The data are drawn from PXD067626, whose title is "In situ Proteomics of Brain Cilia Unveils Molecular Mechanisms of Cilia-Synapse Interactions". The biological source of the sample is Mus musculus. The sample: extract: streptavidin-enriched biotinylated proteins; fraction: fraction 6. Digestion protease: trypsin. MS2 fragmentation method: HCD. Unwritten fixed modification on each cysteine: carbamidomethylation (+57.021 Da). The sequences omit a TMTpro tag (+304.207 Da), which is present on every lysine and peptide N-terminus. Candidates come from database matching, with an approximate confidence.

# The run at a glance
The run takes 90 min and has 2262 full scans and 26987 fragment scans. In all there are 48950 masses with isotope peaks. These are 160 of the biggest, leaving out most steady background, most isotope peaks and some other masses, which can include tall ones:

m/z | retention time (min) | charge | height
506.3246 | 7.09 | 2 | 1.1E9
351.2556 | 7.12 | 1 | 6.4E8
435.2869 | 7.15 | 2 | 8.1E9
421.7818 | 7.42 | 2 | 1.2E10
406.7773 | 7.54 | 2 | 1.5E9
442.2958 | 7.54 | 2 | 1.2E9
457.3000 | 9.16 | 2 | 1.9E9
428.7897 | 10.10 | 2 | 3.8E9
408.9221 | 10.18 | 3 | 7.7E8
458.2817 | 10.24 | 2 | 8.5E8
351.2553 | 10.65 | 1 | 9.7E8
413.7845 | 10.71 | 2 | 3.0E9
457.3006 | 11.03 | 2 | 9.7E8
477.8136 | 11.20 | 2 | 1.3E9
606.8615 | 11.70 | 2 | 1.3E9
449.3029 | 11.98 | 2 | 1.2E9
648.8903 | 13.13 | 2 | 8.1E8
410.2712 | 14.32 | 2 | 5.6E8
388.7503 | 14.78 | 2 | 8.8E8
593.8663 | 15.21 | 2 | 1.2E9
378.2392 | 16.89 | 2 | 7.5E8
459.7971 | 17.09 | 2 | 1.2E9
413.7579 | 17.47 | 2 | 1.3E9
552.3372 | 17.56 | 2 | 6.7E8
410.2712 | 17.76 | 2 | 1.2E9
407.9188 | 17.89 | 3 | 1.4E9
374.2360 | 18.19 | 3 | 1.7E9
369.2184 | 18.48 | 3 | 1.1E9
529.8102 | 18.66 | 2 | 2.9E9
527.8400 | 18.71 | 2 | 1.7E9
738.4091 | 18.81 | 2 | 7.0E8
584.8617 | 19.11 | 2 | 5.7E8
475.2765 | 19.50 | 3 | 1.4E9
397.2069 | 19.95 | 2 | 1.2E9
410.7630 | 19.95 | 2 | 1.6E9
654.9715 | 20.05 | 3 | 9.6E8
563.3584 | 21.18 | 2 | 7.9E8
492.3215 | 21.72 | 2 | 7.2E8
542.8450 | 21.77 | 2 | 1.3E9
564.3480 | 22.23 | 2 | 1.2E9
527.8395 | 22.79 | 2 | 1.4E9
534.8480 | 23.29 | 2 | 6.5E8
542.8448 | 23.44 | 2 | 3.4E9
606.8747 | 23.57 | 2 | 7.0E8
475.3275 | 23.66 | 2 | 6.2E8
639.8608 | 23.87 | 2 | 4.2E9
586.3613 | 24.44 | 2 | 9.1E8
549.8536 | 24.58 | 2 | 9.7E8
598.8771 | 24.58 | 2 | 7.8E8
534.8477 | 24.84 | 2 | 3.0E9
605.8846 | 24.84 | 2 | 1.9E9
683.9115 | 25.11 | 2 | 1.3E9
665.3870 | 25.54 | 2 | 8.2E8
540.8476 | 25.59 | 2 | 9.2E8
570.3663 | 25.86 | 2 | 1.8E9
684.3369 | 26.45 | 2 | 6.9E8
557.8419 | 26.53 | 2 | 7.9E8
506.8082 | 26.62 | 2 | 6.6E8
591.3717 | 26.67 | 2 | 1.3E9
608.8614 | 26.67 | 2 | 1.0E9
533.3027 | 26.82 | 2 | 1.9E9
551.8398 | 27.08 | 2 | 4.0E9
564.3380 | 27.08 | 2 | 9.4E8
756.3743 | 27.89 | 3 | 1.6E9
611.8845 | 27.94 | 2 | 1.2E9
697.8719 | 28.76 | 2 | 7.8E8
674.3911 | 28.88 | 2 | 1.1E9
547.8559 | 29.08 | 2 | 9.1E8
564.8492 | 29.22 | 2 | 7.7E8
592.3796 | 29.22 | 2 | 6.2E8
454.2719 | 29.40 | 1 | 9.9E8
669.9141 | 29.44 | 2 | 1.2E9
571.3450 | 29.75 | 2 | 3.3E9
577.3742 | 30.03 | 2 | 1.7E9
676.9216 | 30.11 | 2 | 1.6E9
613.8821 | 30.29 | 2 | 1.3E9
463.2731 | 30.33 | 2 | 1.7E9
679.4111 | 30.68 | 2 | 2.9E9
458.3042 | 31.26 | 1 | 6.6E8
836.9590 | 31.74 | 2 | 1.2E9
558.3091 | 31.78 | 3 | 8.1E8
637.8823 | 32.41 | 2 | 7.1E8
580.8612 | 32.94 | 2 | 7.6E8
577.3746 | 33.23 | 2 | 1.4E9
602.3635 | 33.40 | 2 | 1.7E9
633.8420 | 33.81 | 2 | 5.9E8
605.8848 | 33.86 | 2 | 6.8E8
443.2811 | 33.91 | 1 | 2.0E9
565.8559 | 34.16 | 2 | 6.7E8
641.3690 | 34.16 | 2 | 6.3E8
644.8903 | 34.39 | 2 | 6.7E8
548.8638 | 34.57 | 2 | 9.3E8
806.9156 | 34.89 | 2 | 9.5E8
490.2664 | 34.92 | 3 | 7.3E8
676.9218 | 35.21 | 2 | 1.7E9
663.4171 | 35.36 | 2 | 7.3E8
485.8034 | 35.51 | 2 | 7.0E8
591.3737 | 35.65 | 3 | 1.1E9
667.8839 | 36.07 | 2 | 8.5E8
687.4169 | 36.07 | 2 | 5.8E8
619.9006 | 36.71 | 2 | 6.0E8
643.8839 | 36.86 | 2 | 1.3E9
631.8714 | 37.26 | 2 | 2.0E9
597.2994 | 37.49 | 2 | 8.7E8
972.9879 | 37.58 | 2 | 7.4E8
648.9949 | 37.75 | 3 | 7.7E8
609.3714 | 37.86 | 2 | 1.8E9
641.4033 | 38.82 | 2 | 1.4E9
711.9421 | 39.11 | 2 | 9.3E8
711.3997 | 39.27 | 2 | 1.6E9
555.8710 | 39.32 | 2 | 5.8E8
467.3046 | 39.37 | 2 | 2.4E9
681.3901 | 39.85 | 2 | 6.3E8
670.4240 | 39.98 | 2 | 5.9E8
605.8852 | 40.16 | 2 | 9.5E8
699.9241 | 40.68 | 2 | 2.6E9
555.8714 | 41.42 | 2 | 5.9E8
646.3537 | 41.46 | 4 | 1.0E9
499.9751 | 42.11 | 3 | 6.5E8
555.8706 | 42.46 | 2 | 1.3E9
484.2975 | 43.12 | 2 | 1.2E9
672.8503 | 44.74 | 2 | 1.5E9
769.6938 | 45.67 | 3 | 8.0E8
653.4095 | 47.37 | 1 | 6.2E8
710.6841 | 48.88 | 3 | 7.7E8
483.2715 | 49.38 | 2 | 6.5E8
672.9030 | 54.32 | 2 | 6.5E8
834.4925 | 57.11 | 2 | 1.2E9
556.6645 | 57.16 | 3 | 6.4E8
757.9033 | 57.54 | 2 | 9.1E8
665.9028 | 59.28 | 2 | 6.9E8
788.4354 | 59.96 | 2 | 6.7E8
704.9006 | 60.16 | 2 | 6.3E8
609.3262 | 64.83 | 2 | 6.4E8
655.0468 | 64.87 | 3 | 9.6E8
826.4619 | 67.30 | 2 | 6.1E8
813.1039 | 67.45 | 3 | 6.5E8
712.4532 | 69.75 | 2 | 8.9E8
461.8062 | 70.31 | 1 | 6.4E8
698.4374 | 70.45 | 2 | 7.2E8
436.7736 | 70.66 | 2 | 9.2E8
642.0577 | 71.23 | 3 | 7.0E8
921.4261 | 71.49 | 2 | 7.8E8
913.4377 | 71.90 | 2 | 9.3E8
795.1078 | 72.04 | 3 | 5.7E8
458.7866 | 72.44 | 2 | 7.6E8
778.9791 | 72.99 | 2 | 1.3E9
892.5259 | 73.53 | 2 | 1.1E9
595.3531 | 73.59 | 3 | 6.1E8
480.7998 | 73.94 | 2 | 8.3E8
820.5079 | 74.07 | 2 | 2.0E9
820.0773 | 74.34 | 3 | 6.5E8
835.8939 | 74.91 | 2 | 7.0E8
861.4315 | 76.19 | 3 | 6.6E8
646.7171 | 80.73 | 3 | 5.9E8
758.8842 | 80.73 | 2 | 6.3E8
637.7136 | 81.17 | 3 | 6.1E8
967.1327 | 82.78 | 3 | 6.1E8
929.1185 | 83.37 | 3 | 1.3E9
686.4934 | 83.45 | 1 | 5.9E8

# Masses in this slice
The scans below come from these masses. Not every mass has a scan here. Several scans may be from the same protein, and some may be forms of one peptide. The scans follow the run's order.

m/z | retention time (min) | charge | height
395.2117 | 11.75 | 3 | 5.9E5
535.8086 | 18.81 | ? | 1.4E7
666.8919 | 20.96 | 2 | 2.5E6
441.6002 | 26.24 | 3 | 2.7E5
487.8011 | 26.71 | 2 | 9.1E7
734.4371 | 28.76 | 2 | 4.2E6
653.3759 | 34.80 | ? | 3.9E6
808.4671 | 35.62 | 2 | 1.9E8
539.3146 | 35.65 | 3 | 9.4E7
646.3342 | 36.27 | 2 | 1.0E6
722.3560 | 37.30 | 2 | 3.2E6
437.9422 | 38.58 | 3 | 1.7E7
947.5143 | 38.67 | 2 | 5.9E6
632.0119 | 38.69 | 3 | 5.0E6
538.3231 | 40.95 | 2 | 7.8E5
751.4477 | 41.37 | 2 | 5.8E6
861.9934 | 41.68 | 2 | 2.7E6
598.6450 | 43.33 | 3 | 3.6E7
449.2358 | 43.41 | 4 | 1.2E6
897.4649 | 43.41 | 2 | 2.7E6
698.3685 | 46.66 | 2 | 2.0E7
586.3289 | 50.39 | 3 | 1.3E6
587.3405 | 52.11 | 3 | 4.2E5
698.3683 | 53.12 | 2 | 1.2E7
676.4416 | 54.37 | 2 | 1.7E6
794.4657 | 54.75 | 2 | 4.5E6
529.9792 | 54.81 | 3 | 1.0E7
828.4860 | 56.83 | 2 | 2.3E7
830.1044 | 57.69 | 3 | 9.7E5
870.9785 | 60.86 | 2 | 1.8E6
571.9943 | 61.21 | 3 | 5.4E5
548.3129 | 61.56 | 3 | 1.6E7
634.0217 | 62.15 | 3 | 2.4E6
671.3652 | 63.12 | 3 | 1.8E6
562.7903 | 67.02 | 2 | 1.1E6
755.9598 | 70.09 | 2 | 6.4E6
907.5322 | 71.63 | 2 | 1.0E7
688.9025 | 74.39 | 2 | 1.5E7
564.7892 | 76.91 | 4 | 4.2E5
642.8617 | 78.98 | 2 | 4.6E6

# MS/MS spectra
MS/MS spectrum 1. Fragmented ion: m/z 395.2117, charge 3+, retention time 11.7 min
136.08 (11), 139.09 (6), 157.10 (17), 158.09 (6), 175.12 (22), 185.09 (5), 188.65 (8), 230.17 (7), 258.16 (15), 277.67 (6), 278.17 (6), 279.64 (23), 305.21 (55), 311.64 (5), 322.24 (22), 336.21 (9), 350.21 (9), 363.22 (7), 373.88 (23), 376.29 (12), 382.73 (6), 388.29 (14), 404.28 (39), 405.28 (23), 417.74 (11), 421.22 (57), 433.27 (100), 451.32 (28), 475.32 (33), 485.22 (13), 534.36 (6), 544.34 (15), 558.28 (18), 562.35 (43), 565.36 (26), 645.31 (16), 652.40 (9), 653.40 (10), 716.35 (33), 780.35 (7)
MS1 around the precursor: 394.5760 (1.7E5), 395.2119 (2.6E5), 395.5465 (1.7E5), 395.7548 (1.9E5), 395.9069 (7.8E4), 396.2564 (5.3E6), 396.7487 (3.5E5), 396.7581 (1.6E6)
Leading candidate: VASHYM[Oxidation]R, confident
Source protein: Peripheral plasma membrane protein CASK (Cask, O70589)
Labelled peaks:
imm(Y)	136.08
y1-NH3+	158.09
y1+	175.12
y2-CH4SO+	258.16
y4-CH4SO++	279.64
tag ion	305.21
y4++	311.64
b4++	350.21
p-CH4SO+++	373.88
a1+	376.29
b1+	404.28
y3-CH4SO+	421.22
b2+	475.32
y3+	485.22
a3+	534.36
b3-H2O+	544.34
y4-CH4SO+	558.28
b3+	562.35
y5-CH4SO+	645.31
y6-CH4SO+	716.35
y6+	780.35

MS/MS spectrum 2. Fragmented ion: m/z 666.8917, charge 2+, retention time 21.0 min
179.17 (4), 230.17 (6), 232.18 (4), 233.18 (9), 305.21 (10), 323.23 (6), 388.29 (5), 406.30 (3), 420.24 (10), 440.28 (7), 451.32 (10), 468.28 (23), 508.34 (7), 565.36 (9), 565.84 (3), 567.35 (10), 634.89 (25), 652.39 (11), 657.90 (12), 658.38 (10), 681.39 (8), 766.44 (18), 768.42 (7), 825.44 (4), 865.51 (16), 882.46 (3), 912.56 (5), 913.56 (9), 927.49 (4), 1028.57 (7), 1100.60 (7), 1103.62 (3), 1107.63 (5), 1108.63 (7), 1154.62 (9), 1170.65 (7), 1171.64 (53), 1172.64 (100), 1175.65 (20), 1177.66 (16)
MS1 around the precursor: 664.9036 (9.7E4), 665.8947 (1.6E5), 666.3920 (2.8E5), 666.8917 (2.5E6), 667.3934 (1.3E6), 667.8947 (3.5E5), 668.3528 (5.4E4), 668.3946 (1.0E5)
Leading candidate: YVNSGGK, confident
Source protein: Zinc finger ZZ-type and EF-hand domain-containing protein 1 (Zzef1, Q5SSH7)
Labelled peaks:
tag ion	305.21
a1+	440.28
y1+	451.32
b1+	468.28
y2+	508.34
y3+	565.36
b2+	567.35
y4+	652.39
p-NH3++	658.38
b3+	681.39
y5+	766.44
b4+	768.42
b5+	825.44
y6+	865.51
b6+	882.46

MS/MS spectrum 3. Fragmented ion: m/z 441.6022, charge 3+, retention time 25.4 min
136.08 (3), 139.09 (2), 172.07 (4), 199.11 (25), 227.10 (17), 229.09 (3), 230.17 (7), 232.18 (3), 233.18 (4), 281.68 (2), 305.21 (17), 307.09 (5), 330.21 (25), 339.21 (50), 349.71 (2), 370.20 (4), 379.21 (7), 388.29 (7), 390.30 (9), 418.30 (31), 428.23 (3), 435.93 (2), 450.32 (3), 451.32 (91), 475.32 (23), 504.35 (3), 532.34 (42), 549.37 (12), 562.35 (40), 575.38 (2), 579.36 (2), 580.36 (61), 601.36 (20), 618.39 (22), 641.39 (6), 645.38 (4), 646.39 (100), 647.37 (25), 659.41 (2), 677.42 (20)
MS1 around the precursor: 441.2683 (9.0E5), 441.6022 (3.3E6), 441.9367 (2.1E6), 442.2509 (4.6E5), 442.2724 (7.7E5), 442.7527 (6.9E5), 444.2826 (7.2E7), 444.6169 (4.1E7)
Leading candidate: LGGNPEK, confident
Source protein: Cytoplasmic aconitate hydratase (Aco1, P28271)
Labelled peaks:
internal-GN	172.07
internal-PE-CO	199.11
internal-PE	227.10
internal-GGN	229.09
y2-H2O++	281.68
tag ion	305.21
y3-H2O++	330.21
y3++	339.21
a1+	390.30
b1+	418.30
p-NH3+++	435.93
y1+	451.32
b2+	475.32
a3+	504.35
b3+	532.34
y2-H2O+	562.35
y2+	580.36
a4+	618.39
b4+	646.39
y3-H2O+	659.41
y3+	677.42

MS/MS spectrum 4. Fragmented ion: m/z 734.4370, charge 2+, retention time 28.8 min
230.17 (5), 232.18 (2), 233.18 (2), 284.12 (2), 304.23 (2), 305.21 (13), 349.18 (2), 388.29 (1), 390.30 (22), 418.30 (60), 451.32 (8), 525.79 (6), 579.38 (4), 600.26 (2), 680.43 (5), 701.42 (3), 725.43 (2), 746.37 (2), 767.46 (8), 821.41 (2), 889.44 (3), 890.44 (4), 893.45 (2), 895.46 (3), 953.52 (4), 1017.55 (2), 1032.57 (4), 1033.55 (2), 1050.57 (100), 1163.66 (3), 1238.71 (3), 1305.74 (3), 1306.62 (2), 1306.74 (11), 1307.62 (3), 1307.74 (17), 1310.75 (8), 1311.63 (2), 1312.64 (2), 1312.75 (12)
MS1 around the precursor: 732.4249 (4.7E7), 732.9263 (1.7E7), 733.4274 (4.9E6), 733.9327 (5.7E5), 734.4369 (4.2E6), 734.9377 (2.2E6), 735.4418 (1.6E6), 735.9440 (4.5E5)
Leading candidate: IPGESTQK, confident
Source protein: Omega-amidase NIT2 (Nit2, Q9JHW2)
Labelled peaks:
internal-PGE	284.12
tag ion	305.21
a1+	390.30
b1+	418.30
y1+	451.32
y7++	525.79
y2+	579.38
internal-PGESTQ	600.26
y3+	680.43
b4+	701.42
p-H2O++	725.43
y4+	767.46
y6+	953.52
b7+	1017.55
y7-H2O+	1032.57
y7-NH3+	1033.55
y7+	1050.57

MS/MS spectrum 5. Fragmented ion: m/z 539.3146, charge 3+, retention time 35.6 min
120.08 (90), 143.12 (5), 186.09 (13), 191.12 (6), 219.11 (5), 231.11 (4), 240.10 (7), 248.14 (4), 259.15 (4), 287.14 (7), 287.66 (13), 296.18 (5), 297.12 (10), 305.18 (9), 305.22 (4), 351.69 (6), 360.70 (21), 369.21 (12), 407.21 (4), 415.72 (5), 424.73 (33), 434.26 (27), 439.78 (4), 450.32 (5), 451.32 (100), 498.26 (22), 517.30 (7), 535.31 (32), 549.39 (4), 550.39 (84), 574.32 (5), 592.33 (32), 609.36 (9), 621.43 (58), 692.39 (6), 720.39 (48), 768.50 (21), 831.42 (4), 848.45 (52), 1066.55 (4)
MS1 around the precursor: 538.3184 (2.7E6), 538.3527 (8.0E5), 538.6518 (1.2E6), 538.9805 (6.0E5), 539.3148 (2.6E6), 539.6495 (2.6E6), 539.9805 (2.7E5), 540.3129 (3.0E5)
Leading candidate: ETGQQFAVK, confident
Source protein: Peripheral plasma membrane protein CASK (Cask, O70589)
Labelled peaks:
imm(F)	120.08
internal-GQ	186.09
internal-FA-CO	191.12
internal-FA	219.11
internal-TGQ	287.14
tag ion	305.22
b1+	434.26
y1+	451.32
b2-H2O+	517.30
b2+	535.31
y2+	550.39
b3-H2O+	574.32
b3+	592.33
y3+	621.43
a4+	692.39
b4+	720.39
y4+	768.50
b5-NH3+	831.42
b5+	848.45
b7+	1066.55

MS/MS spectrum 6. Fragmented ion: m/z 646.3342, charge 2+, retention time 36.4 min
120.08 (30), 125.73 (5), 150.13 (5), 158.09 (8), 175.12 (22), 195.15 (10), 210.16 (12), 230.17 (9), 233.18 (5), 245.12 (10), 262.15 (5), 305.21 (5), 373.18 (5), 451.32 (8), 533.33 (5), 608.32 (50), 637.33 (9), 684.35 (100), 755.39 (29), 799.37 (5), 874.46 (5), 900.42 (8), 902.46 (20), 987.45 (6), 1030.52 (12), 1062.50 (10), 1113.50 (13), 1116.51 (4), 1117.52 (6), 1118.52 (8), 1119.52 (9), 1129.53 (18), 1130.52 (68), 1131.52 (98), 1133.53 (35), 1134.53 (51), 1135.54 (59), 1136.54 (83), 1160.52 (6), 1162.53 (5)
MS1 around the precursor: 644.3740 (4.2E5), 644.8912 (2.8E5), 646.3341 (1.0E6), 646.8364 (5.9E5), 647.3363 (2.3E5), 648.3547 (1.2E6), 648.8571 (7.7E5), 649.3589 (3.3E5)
Leading candidate: STDFFQSR, confident
Source protein: Sortilin-related receptor (Sorl1, O88307)
Labelled peaks:
imm(F)	120.08
y1-NH3+	158.09
y1+	175.12
y2-NH3+	245.12
y2+	262.15
tag ion	305.21
y3-NH3+	373.18
b3+	608.32
p-H2O++	637.33
y5+	684.35
b4+	755.39
y6+	799.37
a5+	874.46
y7+	900.42
b5+	902.46
b6+	1030.52

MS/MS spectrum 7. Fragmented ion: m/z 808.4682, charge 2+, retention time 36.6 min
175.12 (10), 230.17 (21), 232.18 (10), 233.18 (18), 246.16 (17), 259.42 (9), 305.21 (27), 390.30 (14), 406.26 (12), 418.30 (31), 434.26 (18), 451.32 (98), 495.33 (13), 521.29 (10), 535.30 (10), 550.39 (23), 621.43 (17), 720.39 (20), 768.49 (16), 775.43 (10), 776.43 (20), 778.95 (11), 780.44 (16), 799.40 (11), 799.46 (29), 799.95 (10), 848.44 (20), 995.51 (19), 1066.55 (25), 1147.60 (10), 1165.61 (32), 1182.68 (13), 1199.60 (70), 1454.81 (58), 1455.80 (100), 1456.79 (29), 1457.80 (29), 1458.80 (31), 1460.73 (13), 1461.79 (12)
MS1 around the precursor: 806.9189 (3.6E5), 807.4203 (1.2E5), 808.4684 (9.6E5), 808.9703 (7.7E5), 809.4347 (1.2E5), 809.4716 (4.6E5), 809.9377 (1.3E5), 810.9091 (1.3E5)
The same neutral mass as scan 5, in a different charge state. Shared peaks include scan 5's b2+, b4+, b5+, b7+, y1+, y2+, y3+ and y4+.
Leading candidate: ETGQQFAVK, confident
Source protein: Peripheral plasma membrane protein CASK (Cask, O70589)
Labelled peaks:
tag ion	305.21
a1+	406.26
b1+	434.26
y1+	451.32
b2+	535.30
y2+	550.39
y3+	621.43
b4+	720.39
y4+	768.49
p-H2O++	799.46
p-NH3++	799.95
b5+	848.44
b6+	995.51
b7+	1066.55
b8-H2O+	1147.60
b8+	1165.61
y8+	1182.68

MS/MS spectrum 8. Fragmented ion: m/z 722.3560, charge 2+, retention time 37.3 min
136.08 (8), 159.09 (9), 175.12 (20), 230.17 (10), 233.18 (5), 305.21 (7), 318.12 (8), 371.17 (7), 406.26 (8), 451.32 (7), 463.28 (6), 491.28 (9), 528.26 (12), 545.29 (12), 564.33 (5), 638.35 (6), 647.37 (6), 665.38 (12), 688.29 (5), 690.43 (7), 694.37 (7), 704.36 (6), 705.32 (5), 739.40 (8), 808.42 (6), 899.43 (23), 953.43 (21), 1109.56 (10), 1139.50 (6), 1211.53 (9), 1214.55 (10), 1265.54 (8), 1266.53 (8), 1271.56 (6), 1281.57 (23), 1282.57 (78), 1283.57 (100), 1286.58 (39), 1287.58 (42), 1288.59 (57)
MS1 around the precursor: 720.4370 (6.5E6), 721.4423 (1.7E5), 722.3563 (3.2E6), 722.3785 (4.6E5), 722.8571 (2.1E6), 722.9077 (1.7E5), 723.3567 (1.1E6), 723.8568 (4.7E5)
Leading candidate: GEFTCPLCR, confident
Source protein: E3 ubiquitin-protein ligase UBR3 (Ubr3, Q5U430)
Labelled peaks:
y1+	175.12
tag ion	305.21
y2-NH3+	318.12
internal-CPL	371.17
a2+	463.28
b2+	491.28
y4-NH3+	528.26
y4+	545.29
b3+	638.35
y5-NH3+	688.29
y5+	705.32
b4+	739.40
b5+	899.43
y7+	953.43
b7+	1109.56

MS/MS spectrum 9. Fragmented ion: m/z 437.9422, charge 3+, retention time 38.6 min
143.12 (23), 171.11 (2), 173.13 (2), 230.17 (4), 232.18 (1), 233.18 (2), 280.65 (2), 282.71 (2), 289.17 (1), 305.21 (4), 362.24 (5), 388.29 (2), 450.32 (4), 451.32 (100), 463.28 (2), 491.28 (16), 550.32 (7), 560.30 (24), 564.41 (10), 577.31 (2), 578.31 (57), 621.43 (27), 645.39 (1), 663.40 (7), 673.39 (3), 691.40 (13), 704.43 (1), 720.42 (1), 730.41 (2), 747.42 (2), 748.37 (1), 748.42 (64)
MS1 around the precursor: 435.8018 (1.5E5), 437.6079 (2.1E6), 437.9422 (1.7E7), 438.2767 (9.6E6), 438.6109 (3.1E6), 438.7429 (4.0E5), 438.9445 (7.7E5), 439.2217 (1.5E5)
Leading candidate: GESLGIK, confident
Source protein: Cysteine and glycine-rich protein 1 (Csrp1, P97315)
Labelled peaks:
internal-LG-CO	143.12
internal-LG	171.11
y2++	282.71
tag ion	305.21
b1+	362.24
y1+	451.32
a2+	463.28
b2+	491.28
a3+	550.32
b3-H2O+	560.30
y2+	564.41
b3+	578.31
y3+	621.43
a4+	663.40
b4-H2O+	673.39
b4+	691.40
a5+	720.42
b5-H2O+	730.41
b5+	748.42

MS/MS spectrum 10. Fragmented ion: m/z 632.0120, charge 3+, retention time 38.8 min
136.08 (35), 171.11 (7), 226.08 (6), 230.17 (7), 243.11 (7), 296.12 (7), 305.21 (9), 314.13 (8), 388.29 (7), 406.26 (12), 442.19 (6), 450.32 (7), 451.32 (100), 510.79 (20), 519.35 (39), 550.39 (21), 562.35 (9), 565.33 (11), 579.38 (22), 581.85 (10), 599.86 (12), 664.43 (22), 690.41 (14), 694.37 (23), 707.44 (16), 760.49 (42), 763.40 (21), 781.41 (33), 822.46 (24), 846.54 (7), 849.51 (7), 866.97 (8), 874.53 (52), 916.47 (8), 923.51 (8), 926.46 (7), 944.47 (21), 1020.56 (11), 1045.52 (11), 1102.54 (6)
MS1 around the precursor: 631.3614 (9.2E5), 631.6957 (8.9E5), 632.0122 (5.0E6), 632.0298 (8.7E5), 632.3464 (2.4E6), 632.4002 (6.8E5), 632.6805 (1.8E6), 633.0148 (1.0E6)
Leading candidate: PYESYTGQNVK, confident
Source protein: Vacuolar protein sorting-associated protein 26B (Vps26b, Q8C0E2)
Labelled peaks:
imm(Y)	136.08
internal-QN	243.11
tag ion	305.21
y1+	451.32
y2+	550.39
b2+	565.33
y3+	664.43
b3+	694.37
b4-H2O+	763.40
b4+	781.41
y5+	849.51
a5+	916.47
b5-H2O+	926.46
b5+	944.47
b6+	1045.52
b7+	1102.54

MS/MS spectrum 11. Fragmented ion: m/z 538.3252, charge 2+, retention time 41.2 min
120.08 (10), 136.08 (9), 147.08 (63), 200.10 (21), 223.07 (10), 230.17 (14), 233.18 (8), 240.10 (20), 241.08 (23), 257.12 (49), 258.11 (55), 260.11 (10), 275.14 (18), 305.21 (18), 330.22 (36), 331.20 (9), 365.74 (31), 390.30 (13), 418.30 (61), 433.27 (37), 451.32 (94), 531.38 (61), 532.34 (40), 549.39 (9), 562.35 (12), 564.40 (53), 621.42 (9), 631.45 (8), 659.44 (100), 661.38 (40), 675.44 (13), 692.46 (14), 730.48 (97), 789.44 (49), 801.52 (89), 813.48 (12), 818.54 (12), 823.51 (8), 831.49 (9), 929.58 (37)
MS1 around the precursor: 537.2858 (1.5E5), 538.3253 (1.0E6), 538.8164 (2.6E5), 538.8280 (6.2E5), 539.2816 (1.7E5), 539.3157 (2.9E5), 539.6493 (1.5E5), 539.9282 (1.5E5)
Leading candidate: LLQAAQQ, confident
Source protein: Transformation/transcription domain-associated protein (Trrap, Q80YV3) (or a close relative)
Labelled peaks:
y1+	147.08
internal-QA	200.10
y2-H2O+	257.12
y2-NH3+	258.11
y2+	275.14
tag ion	305.21
a1+	390.30
b1+	418.30
b2+	531.38
a3+	631.45
b3+	659.44
b4+	730.48
b5+	801.52
b6+	929.58

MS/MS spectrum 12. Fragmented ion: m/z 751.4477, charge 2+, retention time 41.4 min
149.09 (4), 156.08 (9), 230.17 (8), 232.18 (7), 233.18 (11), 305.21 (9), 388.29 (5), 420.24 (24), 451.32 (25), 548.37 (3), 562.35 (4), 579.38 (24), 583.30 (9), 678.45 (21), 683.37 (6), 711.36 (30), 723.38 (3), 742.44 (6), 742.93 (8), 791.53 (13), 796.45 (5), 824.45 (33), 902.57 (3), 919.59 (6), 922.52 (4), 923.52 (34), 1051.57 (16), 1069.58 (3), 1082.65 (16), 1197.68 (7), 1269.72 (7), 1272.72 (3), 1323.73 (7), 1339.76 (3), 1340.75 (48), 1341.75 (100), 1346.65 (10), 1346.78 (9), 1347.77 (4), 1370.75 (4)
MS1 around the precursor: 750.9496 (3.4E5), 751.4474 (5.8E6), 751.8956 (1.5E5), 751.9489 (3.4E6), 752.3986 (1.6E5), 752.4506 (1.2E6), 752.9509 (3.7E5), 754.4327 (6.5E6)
Leading candidate: DYQLVQK, confident
Source protein: Zinc finger ZZ-type and EF-hand domain-containing protein 1 (Zzef1, Q5SSH7)
Labelled peaks:
tag ion	305.21
b1+	420.24
y1+	451.32
y2-NH3+	562.35
y2+	579.38
b2+	583.30
y3+	678.45
a3+	683.37
b3+	711.36
p-H2O++	742.44
p-NH3++	742.93
y4+	791.53
a4+	796.45
b4+	824.45
y5-NH3+	902.57
y5+	919.59
b5+	923.52
b6+	1051.57
y6+	1082.65

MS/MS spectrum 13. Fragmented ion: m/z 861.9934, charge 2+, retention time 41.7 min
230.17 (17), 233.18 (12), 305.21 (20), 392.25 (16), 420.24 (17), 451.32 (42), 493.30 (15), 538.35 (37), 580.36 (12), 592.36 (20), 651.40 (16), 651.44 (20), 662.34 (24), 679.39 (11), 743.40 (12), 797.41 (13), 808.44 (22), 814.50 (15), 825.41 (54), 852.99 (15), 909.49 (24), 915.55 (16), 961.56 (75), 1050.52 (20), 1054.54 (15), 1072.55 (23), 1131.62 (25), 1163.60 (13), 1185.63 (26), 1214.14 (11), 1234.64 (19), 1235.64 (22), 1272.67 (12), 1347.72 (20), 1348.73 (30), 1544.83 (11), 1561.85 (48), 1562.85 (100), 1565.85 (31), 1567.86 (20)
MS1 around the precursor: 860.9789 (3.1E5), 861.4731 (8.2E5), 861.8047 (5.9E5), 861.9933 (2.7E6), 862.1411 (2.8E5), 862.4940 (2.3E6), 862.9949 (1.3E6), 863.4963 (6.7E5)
Leading candidate: STVSETYLSK, confident
Source protein: SLIT-ROBO Rho GTPase-activating protein 1 (Srgap1, Q91Z69)
Labelled peaks:
tag ion	305.21
b1+	392.25
y1+	451.32
b2+	493.30
y2+	538.35
b3+	592.36
a4+	651.40
y3+	651.44
b4+	679.39
b5+	808.44
y4+	814.50
p-H2O++	852.99
b6+	909.49
y5+	915.55
b7-H2O+	1054.54
b7+	1072.55
y7+	1131.62
b8+	1185.63
b9+	1272.67

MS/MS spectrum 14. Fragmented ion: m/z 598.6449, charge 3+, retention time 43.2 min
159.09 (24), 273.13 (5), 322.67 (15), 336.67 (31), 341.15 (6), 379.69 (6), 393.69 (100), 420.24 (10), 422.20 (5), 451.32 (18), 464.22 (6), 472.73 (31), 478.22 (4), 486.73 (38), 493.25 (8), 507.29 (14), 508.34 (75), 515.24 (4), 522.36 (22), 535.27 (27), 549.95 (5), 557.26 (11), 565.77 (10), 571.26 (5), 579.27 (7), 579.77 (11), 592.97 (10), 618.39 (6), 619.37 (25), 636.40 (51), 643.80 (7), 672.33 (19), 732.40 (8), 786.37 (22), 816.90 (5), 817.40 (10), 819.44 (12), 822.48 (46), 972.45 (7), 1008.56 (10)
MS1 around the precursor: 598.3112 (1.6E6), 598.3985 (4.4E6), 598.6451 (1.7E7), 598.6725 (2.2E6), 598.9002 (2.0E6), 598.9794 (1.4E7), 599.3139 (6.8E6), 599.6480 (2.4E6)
Leading candidate: DDHNWWQGK, confident
Source protein: Peripheral plasma membrane protein CASK (Cask, O70589)
Labelled peaks:
imm(W)	159.09
b3++	336.67
b4++	393.69
b1+	420.24
y1+	451.32
b5-NH3++	478.22
b5++	486.73
y2+	508.34
b2+	535.27
b6-NH3++	571.26
b6++	579.77
p-NH3+++	592.97
y3-H2O+	618.39
y3-NH3+	619.37
y3+	636.40
b7++	643.80
b3+	672.33
b4+	786.37
y4+	822.48
b5+	972.45
y5+	1008.56

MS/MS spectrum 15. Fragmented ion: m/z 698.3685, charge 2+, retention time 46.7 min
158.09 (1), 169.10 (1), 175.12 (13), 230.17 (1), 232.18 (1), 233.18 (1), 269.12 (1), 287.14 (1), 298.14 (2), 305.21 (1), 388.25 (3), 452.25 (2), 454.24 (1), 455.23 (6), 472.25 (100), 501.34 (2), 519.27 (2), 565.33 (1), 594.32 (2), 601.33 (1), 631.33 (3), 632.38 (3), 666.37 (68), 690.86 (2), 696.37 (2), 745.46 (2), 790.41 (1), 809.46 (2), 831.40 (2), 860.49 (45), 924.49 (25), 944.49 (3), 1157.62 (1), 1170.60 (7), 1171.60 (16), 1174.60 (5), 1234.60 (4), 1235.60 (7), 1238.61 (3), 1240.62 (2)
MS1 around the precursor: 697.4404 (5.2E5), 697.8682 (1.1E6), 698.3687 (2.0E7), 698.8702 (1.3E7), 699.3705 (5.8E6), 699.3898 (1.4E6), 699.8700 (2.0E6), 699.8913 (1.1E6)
Leading candidate: M[Oxidation]LMLDPAER, confident
Source protein: Peripheral plasma membrane protein CASK (Cask, O70589)
Labelled peaks:
y1-NH3+	158.09
internal-PA	169.10
y1+	175.12
y2-NH3+	287.14
internal-PAE	298.14
tag ion	305.21
b1+	452.25
y4-H2O+	454.24
y4-NH3+	455.23
y4+	472.25
b2-CH4SO+	501.34
b2+	565.33
b3-CH4SO+	632.38
p-CH4SO++	666.37
b3+	696.37
b4-CH4SO+	745.46
b4+	809.46
y7+	831.40
b5-CH4SO+	860.49
b5+	924.49
y8+	944.49
b8-CH4SO+	1157.62

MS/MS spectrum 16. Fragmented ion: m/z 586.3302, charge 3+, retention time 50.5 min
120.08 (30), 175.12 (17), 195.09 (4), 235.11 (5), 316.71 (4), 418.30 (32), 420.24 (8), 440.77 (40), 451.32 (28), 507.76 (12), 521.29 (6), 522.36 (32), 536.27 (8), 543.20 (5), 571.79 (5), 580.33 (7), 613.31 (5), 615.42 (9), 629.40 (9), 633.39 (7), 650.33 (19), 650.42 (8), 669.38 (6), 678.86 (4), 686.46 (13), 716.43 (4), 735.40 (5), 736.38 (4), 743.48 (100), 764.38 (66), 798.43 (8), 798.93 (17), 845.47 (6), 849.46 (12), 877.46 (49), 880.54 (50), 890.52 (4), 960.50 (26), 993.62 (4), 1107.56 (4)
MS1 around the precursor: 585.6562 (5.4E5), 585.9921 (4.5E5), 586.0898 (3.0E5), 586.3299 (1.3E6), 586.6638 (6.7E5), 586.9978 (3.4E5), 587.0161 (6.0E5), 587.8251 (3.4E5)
Leading candidate: DTENIHGATLLLR, probable
Source protein: Zinc finger ZZ-type and EF-hand domain-containing protein 1 (Zzef1, Q5SSH7)
Labelled peaks:
y1+	175.12
internal-HG	195.09
b1+	420.24
y8++	440.77
b6++	507.76
b2+	521.29
b7++	536.27
b8++	571.79
p-H2O+++	580.33
b9-H2O++	613.31
y5+	615.42
b3+	650.33
y12++	669.38
b10++	678.86
y6+	686.46
b11++	735.40
a4+	736.38
y7+	743.48
b4+	764.38
a5+	849.46
b5+	877.46
y8+	880.54
y9+	993.62

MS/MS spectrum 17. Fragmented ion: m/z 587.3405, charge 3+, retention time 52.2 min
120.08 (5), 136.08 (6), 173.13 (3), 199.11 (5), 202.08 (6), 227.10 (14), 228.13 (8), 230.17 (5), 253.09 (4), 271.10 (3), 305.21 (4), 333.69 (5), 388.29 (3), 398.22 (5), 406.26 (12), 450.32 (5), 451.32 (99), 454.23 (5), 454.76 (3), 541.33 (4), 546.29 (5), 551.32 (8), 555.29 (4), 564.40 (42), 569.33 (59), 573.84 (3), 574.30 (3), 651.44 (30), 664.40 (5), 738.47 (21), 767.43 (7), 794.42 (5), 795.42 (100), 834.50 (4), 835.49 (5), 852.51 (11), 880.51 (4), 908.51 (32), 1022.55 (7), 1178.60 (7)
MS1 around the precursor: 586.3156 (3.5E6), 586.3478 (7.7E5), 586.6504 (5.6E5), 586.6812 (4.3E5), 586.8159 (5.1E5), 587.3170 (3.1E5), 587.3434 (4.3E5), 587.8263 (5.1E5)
Leading candidate: TYPELNSSIK, confident
Source protein: Vacuolar protein sorting-associated protein 26B (Vps26b, Q8C0E2)
Labelled peaks:
imm(Y)	136.08
internal-PE-CO	199.11
internal-NS	202.08
internal-PE	227.10
internal-LN	228.13
tag ion	305.21
b1+	406.26
y1+	451.32
internal-PELN	454.23
a2+	541.33
b2-H2O+	551.32
y2+	564.40
b2+	569.33
y3+	651.44
y4+	738.47
a4+	767.43
b4+	795.42
y5-H2O+	834.50
y5-NH3+	835.49
y5+	852.51
p++	880.51
b5+	908.51
b6+	1022.55
b8-H2O+	1178.60

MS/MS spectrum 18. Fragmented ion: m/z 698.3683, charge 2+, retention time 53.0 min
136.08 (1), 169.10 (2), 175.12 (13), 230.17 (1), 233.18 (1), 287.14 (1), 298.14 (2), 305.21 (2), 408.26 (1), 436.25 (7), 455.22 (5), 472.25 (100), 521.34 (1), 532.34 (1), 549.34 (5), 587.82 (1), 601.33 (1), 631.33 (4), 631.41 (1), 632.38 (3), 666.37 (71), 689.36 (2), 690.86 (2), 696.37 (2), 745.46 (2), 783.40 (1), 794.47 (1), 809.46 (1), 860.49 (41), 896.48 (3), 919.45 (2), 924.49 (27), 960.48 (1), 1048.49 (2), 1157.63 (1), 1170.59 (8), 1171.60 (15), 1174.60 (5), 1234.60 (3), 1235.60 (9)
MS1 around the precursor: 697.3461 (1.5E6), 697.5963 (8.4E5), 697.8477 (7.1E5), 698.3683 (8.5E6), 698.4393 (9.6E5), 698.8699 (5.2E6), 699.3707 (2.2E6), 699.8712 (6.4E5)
The same precursor as scan 15, but 6 min later. A modification may sit on another residue here, which would move the fragments between the two sites. Recurring here: scan 15's b3+, b4+, b5+, y1+ and y4+.
Leading candidate: MLM[Oxidation]LDPAER, confident
Source protein: Peripheral plasma membrane protein CASK (Cask, O70589)
Labelled peaks:
internal-PA	169.10
y1+	175.12
y2-NH3+	287.14
internal-PAE	298.14
tag ion	305.21
a1+	408.26
b1+	436.25
y4-NH3+	455.22
y4+	472.25
a2+	521.34
b2+	549.34
b3-CH4SO+	632.38
p-CH4SO++	666.37
p-H2O++	689.36
b3+	696.37
b4-CH4SO+	745.46
y7-CH4SO+	783.40
b4+	809.46
b5-CH4SO+	860.49
y8-CH4SO+	896.48
b5+	924.49
y8+	960.48

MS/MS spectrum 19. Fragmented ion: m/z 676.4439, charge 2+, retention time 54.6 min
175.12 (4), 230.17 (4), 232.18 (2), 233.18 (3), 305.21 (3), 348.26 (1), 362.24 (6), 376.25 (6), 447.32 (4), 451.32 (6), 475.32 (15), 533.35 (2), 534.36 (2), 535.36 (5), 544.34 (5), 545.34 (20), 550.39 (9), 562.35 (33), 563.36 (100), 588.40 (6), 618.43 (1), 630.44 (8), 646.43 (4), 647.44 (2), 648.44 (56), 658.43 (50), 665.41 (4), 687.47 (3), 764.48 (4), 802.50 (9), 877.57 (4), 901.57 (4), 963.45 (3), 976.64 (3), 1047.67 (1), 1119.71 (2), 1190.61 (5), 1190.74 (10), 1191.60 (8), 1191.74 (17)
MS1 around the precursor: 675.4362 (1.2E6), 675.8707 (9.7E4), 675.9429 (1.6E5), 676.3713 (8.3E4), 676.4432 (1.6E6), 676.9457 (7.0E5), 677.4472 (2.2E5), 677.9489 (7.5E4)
Leading candidate: AVIVDVK, confident
Source protein: Zinc finger ZZ-type and EF-hand domain-containing protein 1 (Zzef1, Q5SSH7)
Labelled peaks:
tag ion	305.21
a1+	348.26
b1+	376.25
a2+	447.32
y1+	451.32
b2+	475.32
y2+	550.39
b3+	588.40
y3+	665.41
b4+	687.47
y4+	764.48
b5+	802.50
y5+	877.57
b6+	901.57
y6+	976.64

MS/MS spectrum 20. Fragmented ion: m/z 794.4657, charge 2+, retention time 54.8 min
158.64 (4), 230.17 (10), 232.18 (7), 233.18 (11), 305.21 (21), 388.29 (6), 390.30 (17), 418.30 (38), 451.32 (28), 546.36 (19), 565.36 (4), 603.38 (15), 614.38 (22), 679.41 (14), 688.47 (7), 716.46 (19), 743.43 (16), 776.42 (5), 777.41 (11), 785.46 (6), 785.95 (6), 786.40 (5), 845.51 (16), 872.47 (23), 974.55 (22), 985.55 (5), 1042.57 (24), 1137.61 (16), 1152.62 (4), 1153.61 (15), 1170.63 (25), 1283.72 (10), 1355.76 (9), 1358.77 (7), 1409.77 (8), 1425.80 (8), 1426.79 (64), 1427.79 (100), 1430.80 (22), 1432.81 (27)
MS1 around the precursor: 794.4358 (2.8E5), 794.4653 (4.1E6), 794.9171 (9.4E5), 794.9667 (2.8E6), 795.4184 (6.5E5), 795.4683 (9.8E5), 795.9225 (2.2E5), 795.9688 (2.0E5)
Leading candidate: IQGIEEYK, confident
Source protein: Cytoplasmic dynein 1 light intermediate chain 1 (Dync1li1, Q8R1Q8)
Labelled peaks:
tag ion	305.21
a1+	390.30
b1+	418.30
y1+	451.32
b2+	546.36
b3+	603.38
y2+	614.38
a4+	688.47
b4+	716.46
y3+	743.43
p-H2O++	785.46
p-NH3++	785.95
b5+	845.51
y4+	872.47
b6+	974.55
y5+	985.55
y6+	1042.57
b7+	1137.61
y7-H2O+	1152.62
y7-NH3+	1153.61
y7+	1170.63

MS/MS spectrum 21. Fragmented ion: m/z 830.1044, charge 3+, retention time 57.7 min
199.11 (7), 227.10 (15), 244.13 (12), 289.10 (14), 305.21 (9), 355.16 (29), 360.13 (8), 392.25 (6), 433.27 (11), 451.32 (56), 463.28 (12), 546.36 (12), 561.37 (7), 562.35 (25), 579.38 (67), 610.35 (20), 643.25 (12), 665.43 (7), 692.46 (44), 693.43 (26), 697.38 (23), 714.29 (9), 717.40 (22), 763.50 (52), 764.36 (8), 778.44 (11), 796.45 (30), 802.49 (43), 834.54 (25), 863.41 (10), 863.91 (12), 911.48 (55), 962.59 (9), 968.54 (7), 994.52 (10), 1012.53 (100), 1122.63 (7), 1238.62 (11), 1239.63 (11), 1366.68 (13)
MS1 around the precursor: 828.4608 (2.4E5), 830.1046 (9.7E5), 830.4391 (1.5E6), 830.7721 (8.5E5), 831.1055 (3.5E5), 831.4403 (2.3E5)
Leading candidate: SAFSVDTPEQCQAALQK, confident
Source protein: Gem-associated protein 5 (Gemin5, Q8BX17)
Labelled peaks:
internal-TP	199.11
internal-PE	227.10
internal-QC	289.10
tag ion	305.21
internal-PEQ	355.16
internal-CQA	360.13
b1+	392.25
y1+	451.32
b2+	463.28
y2-H2O+	561.37
y2-NH3+	562.35
y2+	579.38
b3+	610.35
internal-PEQCQ	643.25
y3+	692.46
b4+	697.38
internal-PEQCQA	714.29
y4+	763.50
b5-H2O+	778.44
b5+	796.45
y5+	834.54
b6+	911.48
y6+	962.59
b7-H2O+	994.52
b7+	1012.53
y7+	1122.63
b9+	1238.62
b9+ M+1	1239.63
b10+	1366.68

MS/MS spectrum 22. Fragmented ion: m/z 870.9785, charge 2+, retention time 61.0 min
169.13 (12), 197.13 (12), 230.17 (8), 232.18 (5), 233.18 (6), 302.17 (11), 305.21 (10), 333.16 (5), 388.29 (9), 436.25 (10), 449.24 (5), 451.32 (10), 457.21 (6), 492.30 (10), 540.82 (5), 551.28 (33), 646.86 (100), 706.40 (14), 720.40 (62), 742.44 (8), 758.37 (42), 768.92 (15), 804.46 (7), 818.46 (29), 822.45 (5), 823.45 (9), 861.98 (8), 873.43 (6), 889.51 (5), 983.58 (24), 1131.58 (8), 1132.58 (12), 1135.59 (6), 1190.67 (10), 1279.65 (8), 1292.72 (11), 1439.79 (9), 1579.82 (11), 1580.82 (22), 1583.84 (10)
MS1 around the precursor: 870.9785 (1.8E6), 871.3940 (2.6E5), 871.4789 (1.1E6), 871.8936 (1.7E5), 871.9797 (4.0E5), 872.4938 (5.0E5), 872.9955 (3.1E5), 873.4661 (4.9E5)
Leading candidate: MDKPPDFPVS, confident
Source protein: Katanin p60 ATPase-containing subunit A-like 1 (Katnal1, Q8K0T4)
Labelled peaks:
internal-PV-CO	169.13
internal-PV	197.13
y3+	302.17
tag ion	305.21
b1+	436.25
y4+	449.24
internal-PPDF	457.21
b2+	551.28
b6++	646.86
b7++	720.40
internal-DKPP	742.44
y7+	758.37
b8++	768.92
b9++	818.46
p-H2O++	861.98
b3+	983.58
y8+	1190.67
b6+	1292.72
b7+	1439.79

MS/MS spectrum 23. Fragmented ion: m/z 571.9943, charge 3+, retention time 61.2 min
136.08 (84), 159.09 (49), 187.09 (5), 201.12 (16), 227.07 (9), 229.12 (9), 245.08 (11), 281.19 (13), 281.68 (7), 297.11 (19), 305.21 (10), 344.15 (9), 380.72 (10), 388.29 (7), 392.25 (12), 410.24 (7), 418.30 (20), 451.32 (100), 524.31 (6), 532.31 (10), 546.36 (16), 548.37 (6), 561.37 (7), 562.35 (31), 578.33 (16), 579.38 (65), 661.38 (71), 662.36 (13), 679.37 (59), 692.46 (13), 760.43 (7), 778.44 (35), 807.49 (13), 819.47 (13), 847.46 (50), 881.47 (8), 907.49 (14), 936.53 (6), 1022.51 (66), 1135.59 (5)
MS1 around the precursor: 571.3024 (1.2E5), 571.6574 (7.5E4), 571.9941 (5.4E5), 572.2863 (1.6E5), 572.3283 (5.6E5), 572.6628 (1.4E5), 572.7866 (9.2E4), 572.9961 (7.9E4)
Leading candidate: SWTVEDLQK, confident
Source protein: Serine/threonine-protein kinase 4 (Stk4, Q9JI11)
Labelled peaks:
imm(W)	159.09
internal-TV	201.12
internal-ED-H2O	227.07
internal-VE	229.12
internal-ED	245.08
y2-NH3++	281.68
tag ion	305.21
internal-VED	344.15
b1+	392.25
y1+	451.32
y2-H2O+	561.37
y2-NH3+	562.35
b2+	578.33
y2+	579.38
b3+	679.37
y3+	692.46
b4-H2O+	760.43
b4+	778.44
y4+	807.49
b5+	907.49
y5+	936.53
b6+	1022.51
b7+	1135.59

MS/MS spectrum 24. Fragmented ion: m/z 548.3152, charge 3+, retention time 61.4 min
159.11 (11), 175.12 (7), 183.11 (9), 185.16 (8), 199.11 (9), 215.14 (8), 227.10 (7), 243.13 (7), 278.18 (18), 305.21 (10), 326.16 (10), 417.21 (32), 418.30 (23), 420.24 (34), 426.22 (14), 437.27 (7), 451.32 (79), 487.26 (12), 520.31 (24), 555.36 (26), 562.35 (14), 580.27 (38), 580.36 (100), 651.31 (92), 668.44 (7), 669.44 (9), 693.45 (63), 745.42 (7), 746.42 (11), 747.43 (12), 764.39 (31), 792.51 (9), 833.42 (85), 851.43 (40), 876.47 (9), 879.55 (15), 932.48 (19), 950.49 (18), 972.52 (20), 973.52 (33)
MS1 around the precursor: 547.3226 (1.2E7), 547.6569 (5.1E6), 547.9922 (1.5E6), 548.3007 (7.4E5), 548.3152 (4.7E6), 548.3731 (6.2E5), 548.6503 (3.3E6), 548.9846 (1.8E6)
Leading candidate: CDAISVLEK, confident
Source protein: Cytoplasmic dynein 1 light intermediate chain 1 (Dync1li1, Q8R1Q8)
Labelled peaks:
internal-LE-CO	215.14
internal-LE	243.13
tag ion	305.21
y1+	451.32
y2-H2O+	562.35
b2+	580.27
y2+	580.36
b3+	651.31
y3+	693.45
b4+	764.39
y4+	792.51
b5-H2O+	833.42
b5+	851.43
y5+	879.55
b6-H2O+	932.48
b6+	950.49

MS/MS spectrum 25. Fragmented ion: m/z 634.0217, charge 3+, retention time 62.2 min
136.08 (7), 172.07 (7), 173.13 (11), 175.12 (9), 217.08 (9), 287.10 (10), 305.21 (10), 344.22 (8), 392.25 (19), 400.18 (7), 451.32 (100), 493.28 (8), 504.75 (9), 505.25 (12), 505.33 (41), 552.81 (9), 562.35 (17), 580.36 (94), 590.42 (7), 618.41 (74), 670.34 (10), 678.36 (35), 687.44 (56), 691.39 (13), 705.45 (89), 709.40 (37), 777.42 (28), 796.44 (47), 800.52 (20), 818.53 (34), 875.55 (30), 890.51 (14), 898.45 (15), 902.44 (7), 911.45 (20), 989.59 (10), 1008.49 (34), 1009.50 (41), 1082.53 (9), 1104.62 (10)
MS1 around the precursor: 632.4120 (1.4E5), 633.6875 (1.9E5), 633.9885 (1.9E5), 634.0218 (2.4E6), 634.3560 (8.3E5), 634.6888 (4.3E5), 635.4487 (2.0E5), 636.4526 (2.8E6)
Leading candidate: SLLSLGNDSEEK, confident
Source protein: Zinc finger ZZ-type and EF-hand domain-containing protein 1 (Zzef1, Q5SSH7)
Labelled peaks:
internal-GN	172.07
internal-SE	217.08
internal-GND	287.10
tag ion	305.21
b1+	392.25
internal-LGND	400.18
y1+	451.32
b2+	505.33
y2-H2O+	562.35
y2+	580.36
a3+	590.42
b3+	618.41
b4-H2O+	687.44
y3-H2O+	691.39
b4+	705.45
y3+	709.40
y4+	796.44
b5-H2O+	800.52
b5+	818.53
b6+	875.55
b7+	989.59
y7+	1082.53
b8+	1104.62

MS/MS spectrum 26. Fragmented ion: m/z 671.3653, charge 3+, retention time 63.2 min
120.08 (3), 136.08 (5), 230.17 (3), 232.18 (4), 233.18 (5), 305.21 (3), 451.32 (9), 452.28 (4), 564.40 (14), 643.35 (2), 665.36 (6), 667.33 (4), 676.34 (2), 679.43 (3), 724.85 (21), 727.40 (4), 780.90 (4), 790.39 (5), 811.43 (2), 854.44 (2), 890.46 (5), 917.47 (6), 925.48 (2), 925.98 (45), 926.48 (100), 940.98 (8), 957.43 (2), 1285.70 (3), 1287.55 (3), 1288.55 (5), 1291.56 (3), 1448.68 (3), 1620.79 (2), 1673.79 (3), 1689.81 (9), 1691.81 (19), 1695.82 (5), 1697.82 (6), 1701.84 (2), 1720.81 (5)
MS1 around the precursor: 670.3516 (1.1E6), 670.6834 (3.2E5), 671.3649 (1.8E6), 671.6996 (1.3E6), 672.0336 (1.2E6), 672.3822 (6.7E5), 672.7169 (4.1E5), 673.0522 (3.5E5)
Leading candidate: FTSSPGLSTEDLK with a sodium ion in place of a proton (+21.982 Da); the site is not settled, possible
Source protein: Peripheral plasma membrane protein CASK (Cask, O70589), if the peptide is right
Labelled peaks:
imm(F)	120.08
tag ion	305.21
y1+	451.32
b1+	452.28
y2+	564.40
y9++	643.35
p-H2O+++	665.36
y3+	679.43
b4+	727.40
y12++	780.90
y9+	1285.70
b11+	1448.68

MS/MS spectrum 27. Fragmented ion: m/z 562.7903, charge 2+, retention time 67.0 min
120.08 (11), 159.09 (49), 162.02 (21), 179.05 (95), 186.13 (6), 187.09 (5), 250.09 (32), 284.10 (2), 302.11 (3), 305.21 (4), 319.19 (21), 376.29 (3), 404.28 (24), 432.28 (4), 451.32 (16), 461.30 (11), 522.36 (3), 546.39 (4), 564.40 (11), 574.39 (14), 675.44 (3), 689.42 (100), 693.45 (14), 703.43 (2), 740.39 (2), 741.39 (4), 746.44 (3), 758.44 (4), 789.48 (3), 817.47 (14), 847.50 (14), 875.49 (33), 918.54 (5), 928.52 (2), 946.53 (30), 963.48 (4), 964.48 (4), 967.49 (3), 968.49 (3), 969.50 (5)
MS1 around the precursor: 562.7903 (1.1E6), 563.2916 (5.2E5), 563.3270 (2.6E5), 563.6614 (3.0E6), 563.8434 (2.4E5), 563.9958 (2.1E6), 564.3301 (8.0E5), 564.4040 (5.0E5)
Leading candidate: VGLDWAC, confident
Source protein: Zinc finger ZZ-type and EF-hand domain-containing protein 1 (Zzef1, Q5SSH7)
Labelled peaks:
imm(W)	159.09
y1+	179.05
y2+	250.09
internal-DW	302.11
tag ion	305.21
a1+	376.29
b1+	404.28
b2+	461.30
a3+	546.39
b3+	574.39
b4+	689.42
a5+	847.50
b5+	875.49
a6+	918.54
b6-H2O+	928.52
b6+	946.53

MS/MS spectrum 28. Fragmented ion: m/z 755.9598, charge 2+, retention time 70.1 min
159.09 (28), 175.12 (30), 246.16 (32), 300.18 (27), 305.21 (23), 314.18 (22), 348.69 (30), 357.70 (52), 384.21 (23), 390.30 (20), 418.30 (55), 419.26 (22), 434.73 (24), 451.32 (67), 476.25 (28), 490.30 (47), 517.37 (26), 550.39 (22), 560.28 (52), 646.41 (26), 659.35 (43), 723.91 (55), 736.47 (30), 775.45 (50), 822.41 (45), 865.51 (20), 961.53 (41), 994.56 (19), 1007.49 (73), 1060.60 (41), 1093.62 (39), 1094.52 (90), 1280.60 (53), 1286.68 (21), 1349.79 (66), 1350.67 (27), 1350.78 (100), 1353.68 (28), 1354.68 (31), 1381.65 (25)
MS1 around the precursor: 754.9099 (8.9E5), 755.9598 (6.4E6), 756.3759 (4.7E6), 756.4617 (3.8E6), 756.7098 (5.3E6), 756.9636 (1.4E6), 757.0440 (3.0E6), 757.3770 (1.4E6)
Leading candidate: IVEEWVK, confident
Source protein: Transformation/transcription domain-associated protein (Trrap, Q80YV3)
Labelled peaks:
imm(W)	159.09
tag ion	305.21
a1+	390.30
b1+	418.30
y1+	451.32
b2+	517.37
y2+	550.39
b3+	646.41
y3+	736.47
b4+	775.45
y4+	865.51
b5+	961.53
y5+	994.56
b6+	1060.60
y6+	1093.62
Likely interfering peptide: NAHSATTWSGQYVGGAEAR, charge 3, m/z 756.38; its peaks: y1+ 175.12, y2+ 246.16, b2+ 490.30, y6+ 560.28, y7+ 659.35, y8+ 822.41, y10+ 1007.49, y11+ 1094.52, y12+ 1280.60, y13+ 1381.65

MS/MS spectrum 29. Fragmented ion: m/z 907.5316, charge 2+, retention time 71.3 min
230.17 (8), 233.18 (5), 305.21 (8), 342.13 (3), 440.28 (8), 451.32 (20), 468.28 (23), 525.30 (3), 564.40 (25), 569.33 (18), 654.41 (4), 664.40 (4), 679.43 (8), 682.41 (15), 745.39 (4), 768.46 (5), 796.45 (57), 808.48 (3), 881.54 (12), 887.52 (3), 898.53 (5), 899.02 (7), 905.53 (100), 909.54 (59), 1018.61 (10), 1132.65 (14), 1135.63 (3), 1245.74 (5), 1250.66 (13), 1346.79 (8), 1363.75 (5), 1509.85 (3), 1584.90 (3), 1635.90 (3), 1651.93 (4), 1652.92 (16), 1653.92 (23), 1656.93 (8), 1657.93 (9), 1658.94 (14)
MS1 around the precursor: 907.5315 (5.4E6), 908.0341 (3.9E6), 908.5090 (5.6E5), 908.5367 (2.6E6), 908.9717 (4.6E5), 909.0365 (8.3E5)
Leading candidate: YTINIPEDLK, confident
Source protein: Cytoplasmic aconitate hydratase (Aco1, P28271)
Labelled peaks:
tag ion	305.21
internal-PED	342.13
a1+	440.28
y1+	451.32
b1+	468.28
y2+	564.40
b2+	569.33
a3+	654.41
b3-H2O+	664.40
y3+	679.43
b3+	682.41
a4+	768.46
b4+	796.45
y4+	808.48
a5+	881.54
y5-H2O+	887.52
p-H2O++	898.53
p-NH3++	899.02
y5+	905.53
b5+	909.54
y6+	1018.61
y7+	1132.65
b7+	1135.63
y8+	1245.74
b8+	1250.66
y9+	1346.79
b9+	1363.75

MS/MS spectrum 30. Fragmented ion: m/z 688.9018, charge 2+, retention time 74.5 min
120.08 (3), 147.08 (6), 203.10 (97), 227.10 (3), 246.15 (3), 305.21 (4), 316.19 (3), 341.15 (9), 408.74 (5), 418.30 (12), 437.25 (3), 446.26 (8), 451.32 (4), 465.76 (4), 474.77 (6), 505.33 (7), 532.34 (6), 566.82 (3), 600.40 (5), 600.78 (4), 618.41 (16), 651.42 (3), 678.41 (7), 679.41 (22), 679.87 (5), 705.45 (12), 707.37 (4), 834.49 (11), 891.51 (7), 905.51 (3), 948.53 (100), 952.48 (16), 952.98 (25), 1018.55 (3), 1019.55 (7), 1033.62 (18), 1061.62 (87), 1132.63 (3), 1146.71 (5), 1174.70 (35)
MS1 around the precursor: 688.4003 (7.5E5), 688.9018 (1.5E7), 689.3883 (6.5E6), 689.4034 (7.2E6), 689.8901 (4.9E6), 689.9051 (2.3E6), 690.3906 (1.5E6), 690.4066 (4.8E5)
Leading candidate: LSLSEGGLIPS, confident
Source protein: Charged multivesicular body protein 7 (Chmp7, Q8R1T1)
Labelled peaks:
y2+	203.10
tag ion	305.21
y3+	316.19
b1+	418.30
b2+	505.33
b3-H2O+	600.40
b3+	618.41
b4+	705.45
b5+	834.49
b6+	891.51
b7+	948.53
a8+	1033.62
b8+	1061.62
a9+	1146.71
b9+	1174.70

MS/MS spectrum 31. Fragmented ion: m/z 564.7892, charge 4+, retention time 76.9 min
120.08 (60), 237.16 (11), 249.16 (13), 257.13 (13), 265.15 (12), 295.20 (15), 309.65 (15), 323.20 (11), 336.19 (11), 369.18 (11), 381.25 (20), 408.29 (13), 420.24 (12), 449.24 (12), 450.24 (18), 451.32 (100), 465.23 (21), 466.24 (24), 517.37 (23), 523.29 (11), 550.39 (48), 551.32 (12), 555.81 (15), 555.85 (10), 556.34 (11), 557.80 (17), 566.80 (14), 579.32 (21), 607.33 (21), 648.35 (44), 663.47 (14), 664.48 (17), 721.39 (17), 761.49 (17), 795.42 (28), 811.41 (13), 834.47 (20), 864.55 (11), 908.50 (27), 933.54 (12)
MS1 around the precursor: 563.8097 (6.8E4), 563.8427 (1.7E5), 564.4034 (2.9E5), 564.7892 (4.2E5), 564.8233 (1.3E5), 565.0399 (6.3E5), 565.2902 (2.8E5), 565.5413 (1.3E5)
Leading candidate: DLDFLHSVFQDQHLHT, confident
Source protein: Peripheral plasma membrane protein CASK (Cask, O70589)
Labelled peaks:
imm(F)	120.08
y2+	257.13
y5-NH3++	309.65
b1+	420.24
b6++	523.29
b7-H2O++	557.80
b7++	566.80
b8-H2O++	607.33
b3+	648.35
b4+	795.42
b11++	811.41
b5+	908.50

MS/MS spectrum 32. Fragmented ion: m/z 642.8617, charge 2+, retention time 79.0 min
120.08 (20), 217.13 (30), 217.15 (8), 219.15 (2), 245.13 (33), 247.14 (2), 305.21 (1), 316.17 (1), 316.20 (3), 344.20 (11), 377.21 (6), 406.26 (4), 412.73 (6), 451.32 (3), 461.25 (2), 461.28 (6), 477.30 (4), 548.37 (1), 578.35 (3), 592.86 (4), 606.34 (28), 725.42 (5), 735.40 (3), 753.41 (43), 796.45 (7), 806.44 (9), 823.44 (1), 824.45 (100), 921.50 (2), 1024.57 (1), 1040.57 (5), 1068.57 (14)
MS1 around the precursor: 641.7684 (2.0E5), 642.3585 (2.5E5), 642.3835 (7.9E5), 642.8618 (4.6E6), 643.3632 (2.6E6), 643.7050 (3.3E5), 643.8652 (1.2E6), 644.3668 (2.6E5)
Leading candidate: TAEFAPFVV, confident
Source protein: Peripheral plasma membrane protein CASK (Cask, O70589)
Labelled peaks:
imm(F)	120.08
internal-PF-CO	217.13
y2+	217.15
internal-FV-CO	219.15
internal-PF	245.13
internal-FV	247.14
tag ion	305.21
internal-FAP	316.17
internal-PFV	344.20
b1+	406.26
y4+	461.28
b2+	477.30
a3+	578.35
b3+	606.34
a4+	725.42
b4-H2O+	735.40
b4+	753.41
a5+	796.45
b5-H2O+	806.44
b5+	824.45
b6+	921.50
a7+	1040.57
b7+	1068.57

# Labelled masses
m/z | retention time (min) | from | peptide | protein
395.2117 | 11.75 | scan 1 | VASHYM[Oxidation]R | Cask
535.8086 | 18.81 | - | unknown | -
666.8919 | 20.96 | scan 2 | YVNSGGK | Zzef1
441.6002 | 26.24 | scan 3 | LGGNPEK | Aco1
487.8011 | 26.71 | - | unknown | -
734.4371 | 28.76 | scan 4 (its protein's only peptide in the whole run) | IPGESTQK | Nit2 (rests on one peptide)
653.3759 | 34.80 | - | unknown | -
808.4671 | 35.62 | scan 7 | ETGQQFAVK | Cask
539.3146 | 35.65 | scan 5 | ETGQQFAVK | Cask
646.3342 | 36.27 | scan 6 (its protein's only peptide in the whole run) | STDFFQSR | Sorl1 (rests on one peptide)
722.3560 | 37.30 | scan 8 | GEFTCPLCR | Ubr3
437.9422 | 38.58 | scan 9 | GESLGIK | Csrp1
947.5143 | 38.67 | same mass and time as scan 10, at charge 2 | PYESYTGQNVK | Vps26b
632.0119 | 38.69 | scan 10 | PYESYTGQNVK | Vps26b
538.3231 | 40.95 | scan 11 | LLQAAQQ | Trrap (or a close relative)
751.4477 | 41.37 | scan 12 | DYQLVQK | Zzef1
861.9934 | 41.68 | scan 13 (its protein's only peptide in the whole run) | STVSETYLSK | Srgap1 (rests on one peptide)
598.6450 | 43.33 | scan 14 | DDHNWWQGK | Cask
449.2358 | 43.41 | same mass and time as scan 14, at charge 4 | DDHNWWQGK | Cask
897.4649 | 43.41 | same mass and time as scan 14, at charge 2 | DDHNWWQGK | Cask
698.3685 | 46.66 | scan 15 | M[Oxidation]LMLDPAER | Cask
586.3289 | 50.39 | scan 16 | DTENIHGATLLLR | Zzef1
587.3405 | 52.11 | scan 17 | TYPELNSSIK | Vps26b
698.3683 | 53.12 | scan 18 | MLM[Oxidation]LDPAER | Cask
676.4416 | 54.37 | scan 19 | AVIVDVK | Zzef1
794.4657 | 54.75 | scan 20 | IQGIEEYK | Dync1li1
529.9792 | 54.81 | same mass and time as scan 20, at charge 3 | IQGIEEYK | Dync1li1
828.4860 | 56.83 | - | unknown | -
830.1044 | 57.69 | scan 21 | SAFSVDTPEQCQAALQK | Gemin5
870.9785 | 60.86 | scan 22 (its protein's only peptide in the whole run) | MDKPPDFPVS | Katnal1 (rests on one peptide)
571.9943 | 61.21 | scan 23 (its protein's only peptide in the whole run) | SWTVEDLQK | Stk4 (rests on one peptide)
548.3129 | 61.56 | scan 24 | CDAISVLEK | Dync1li1
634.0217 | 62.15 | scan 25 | SLLSLGNDSEEK | Zzef1
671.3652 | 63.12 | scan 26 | FTSSPGLSTEDLK with a sodium ion in place of a proton (+21.982 Da) (unlocalised) (only a guess) | Cask, if the peptide is right
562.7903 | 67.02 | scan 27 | VGLDWAC | Zzef1
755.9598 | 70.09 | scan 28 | IVEEWVK | Trrap
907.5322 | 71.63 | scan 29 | YTINIPEDLK | Aco1
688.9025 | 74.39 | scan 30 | LSLSEGGLIPS | Chmp7
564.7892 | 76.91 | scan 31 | DLDFLHSVFQDQHLHT | Cask
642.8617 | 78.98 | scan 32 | TAEFAPFVV | Cask

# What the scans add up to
- Scans 1, 5, 7, 14, 15, 18, 31 and 32: 6 peptides of Peripheral plasma membrane protein CASK (Cask, O70589). These scans cover residues 33-41, 117-123, 256-264, 367-382, 652-660 and 847-855 of its 926 residues. Scan 26 may belong here too.
- Scans 2, 12, 16, 19, 25 and 27: 6 peptides of Zinc finger ZZ-type and EF-hand domain-containing protein 1 (Zzef1, Q5SSH7). These scans cover residues 722-734, 1358-1364, 1392-1403, 2160-2166, 2248-2254 and 2263-2269 of its 2924 residues.
- Scans 3 and 29: 2 peptides of Cytoplasmic aconitate hydratase (Aco1, P28271). These scans cover residues 107-113 and 835-844 of its 889 residues.
- Scans 10 and 17: 2 peptides of Vacuolar protein sorting-associated protein 26B (Vps26b, Q8C0E2). These scans cover residues 115-125 and 154-163 of its 336 residues.
- Scans 11 and 28: 2 peptides of Transformation/transcription domain-associated protein (Trrap, Q80YV3). These scans cover residues 1069-1075 and 1632-1638 of its 2565 residues. 1 of the peptides could also come from a close relative.
- Scans 20 and 24: 2 peptides of Cytoplasmic dynein 1 light intermediate chain 1 (Dync1li1, Q8R1Q8). These scans cover residues 87-94 and 247-255 of its 523 residues.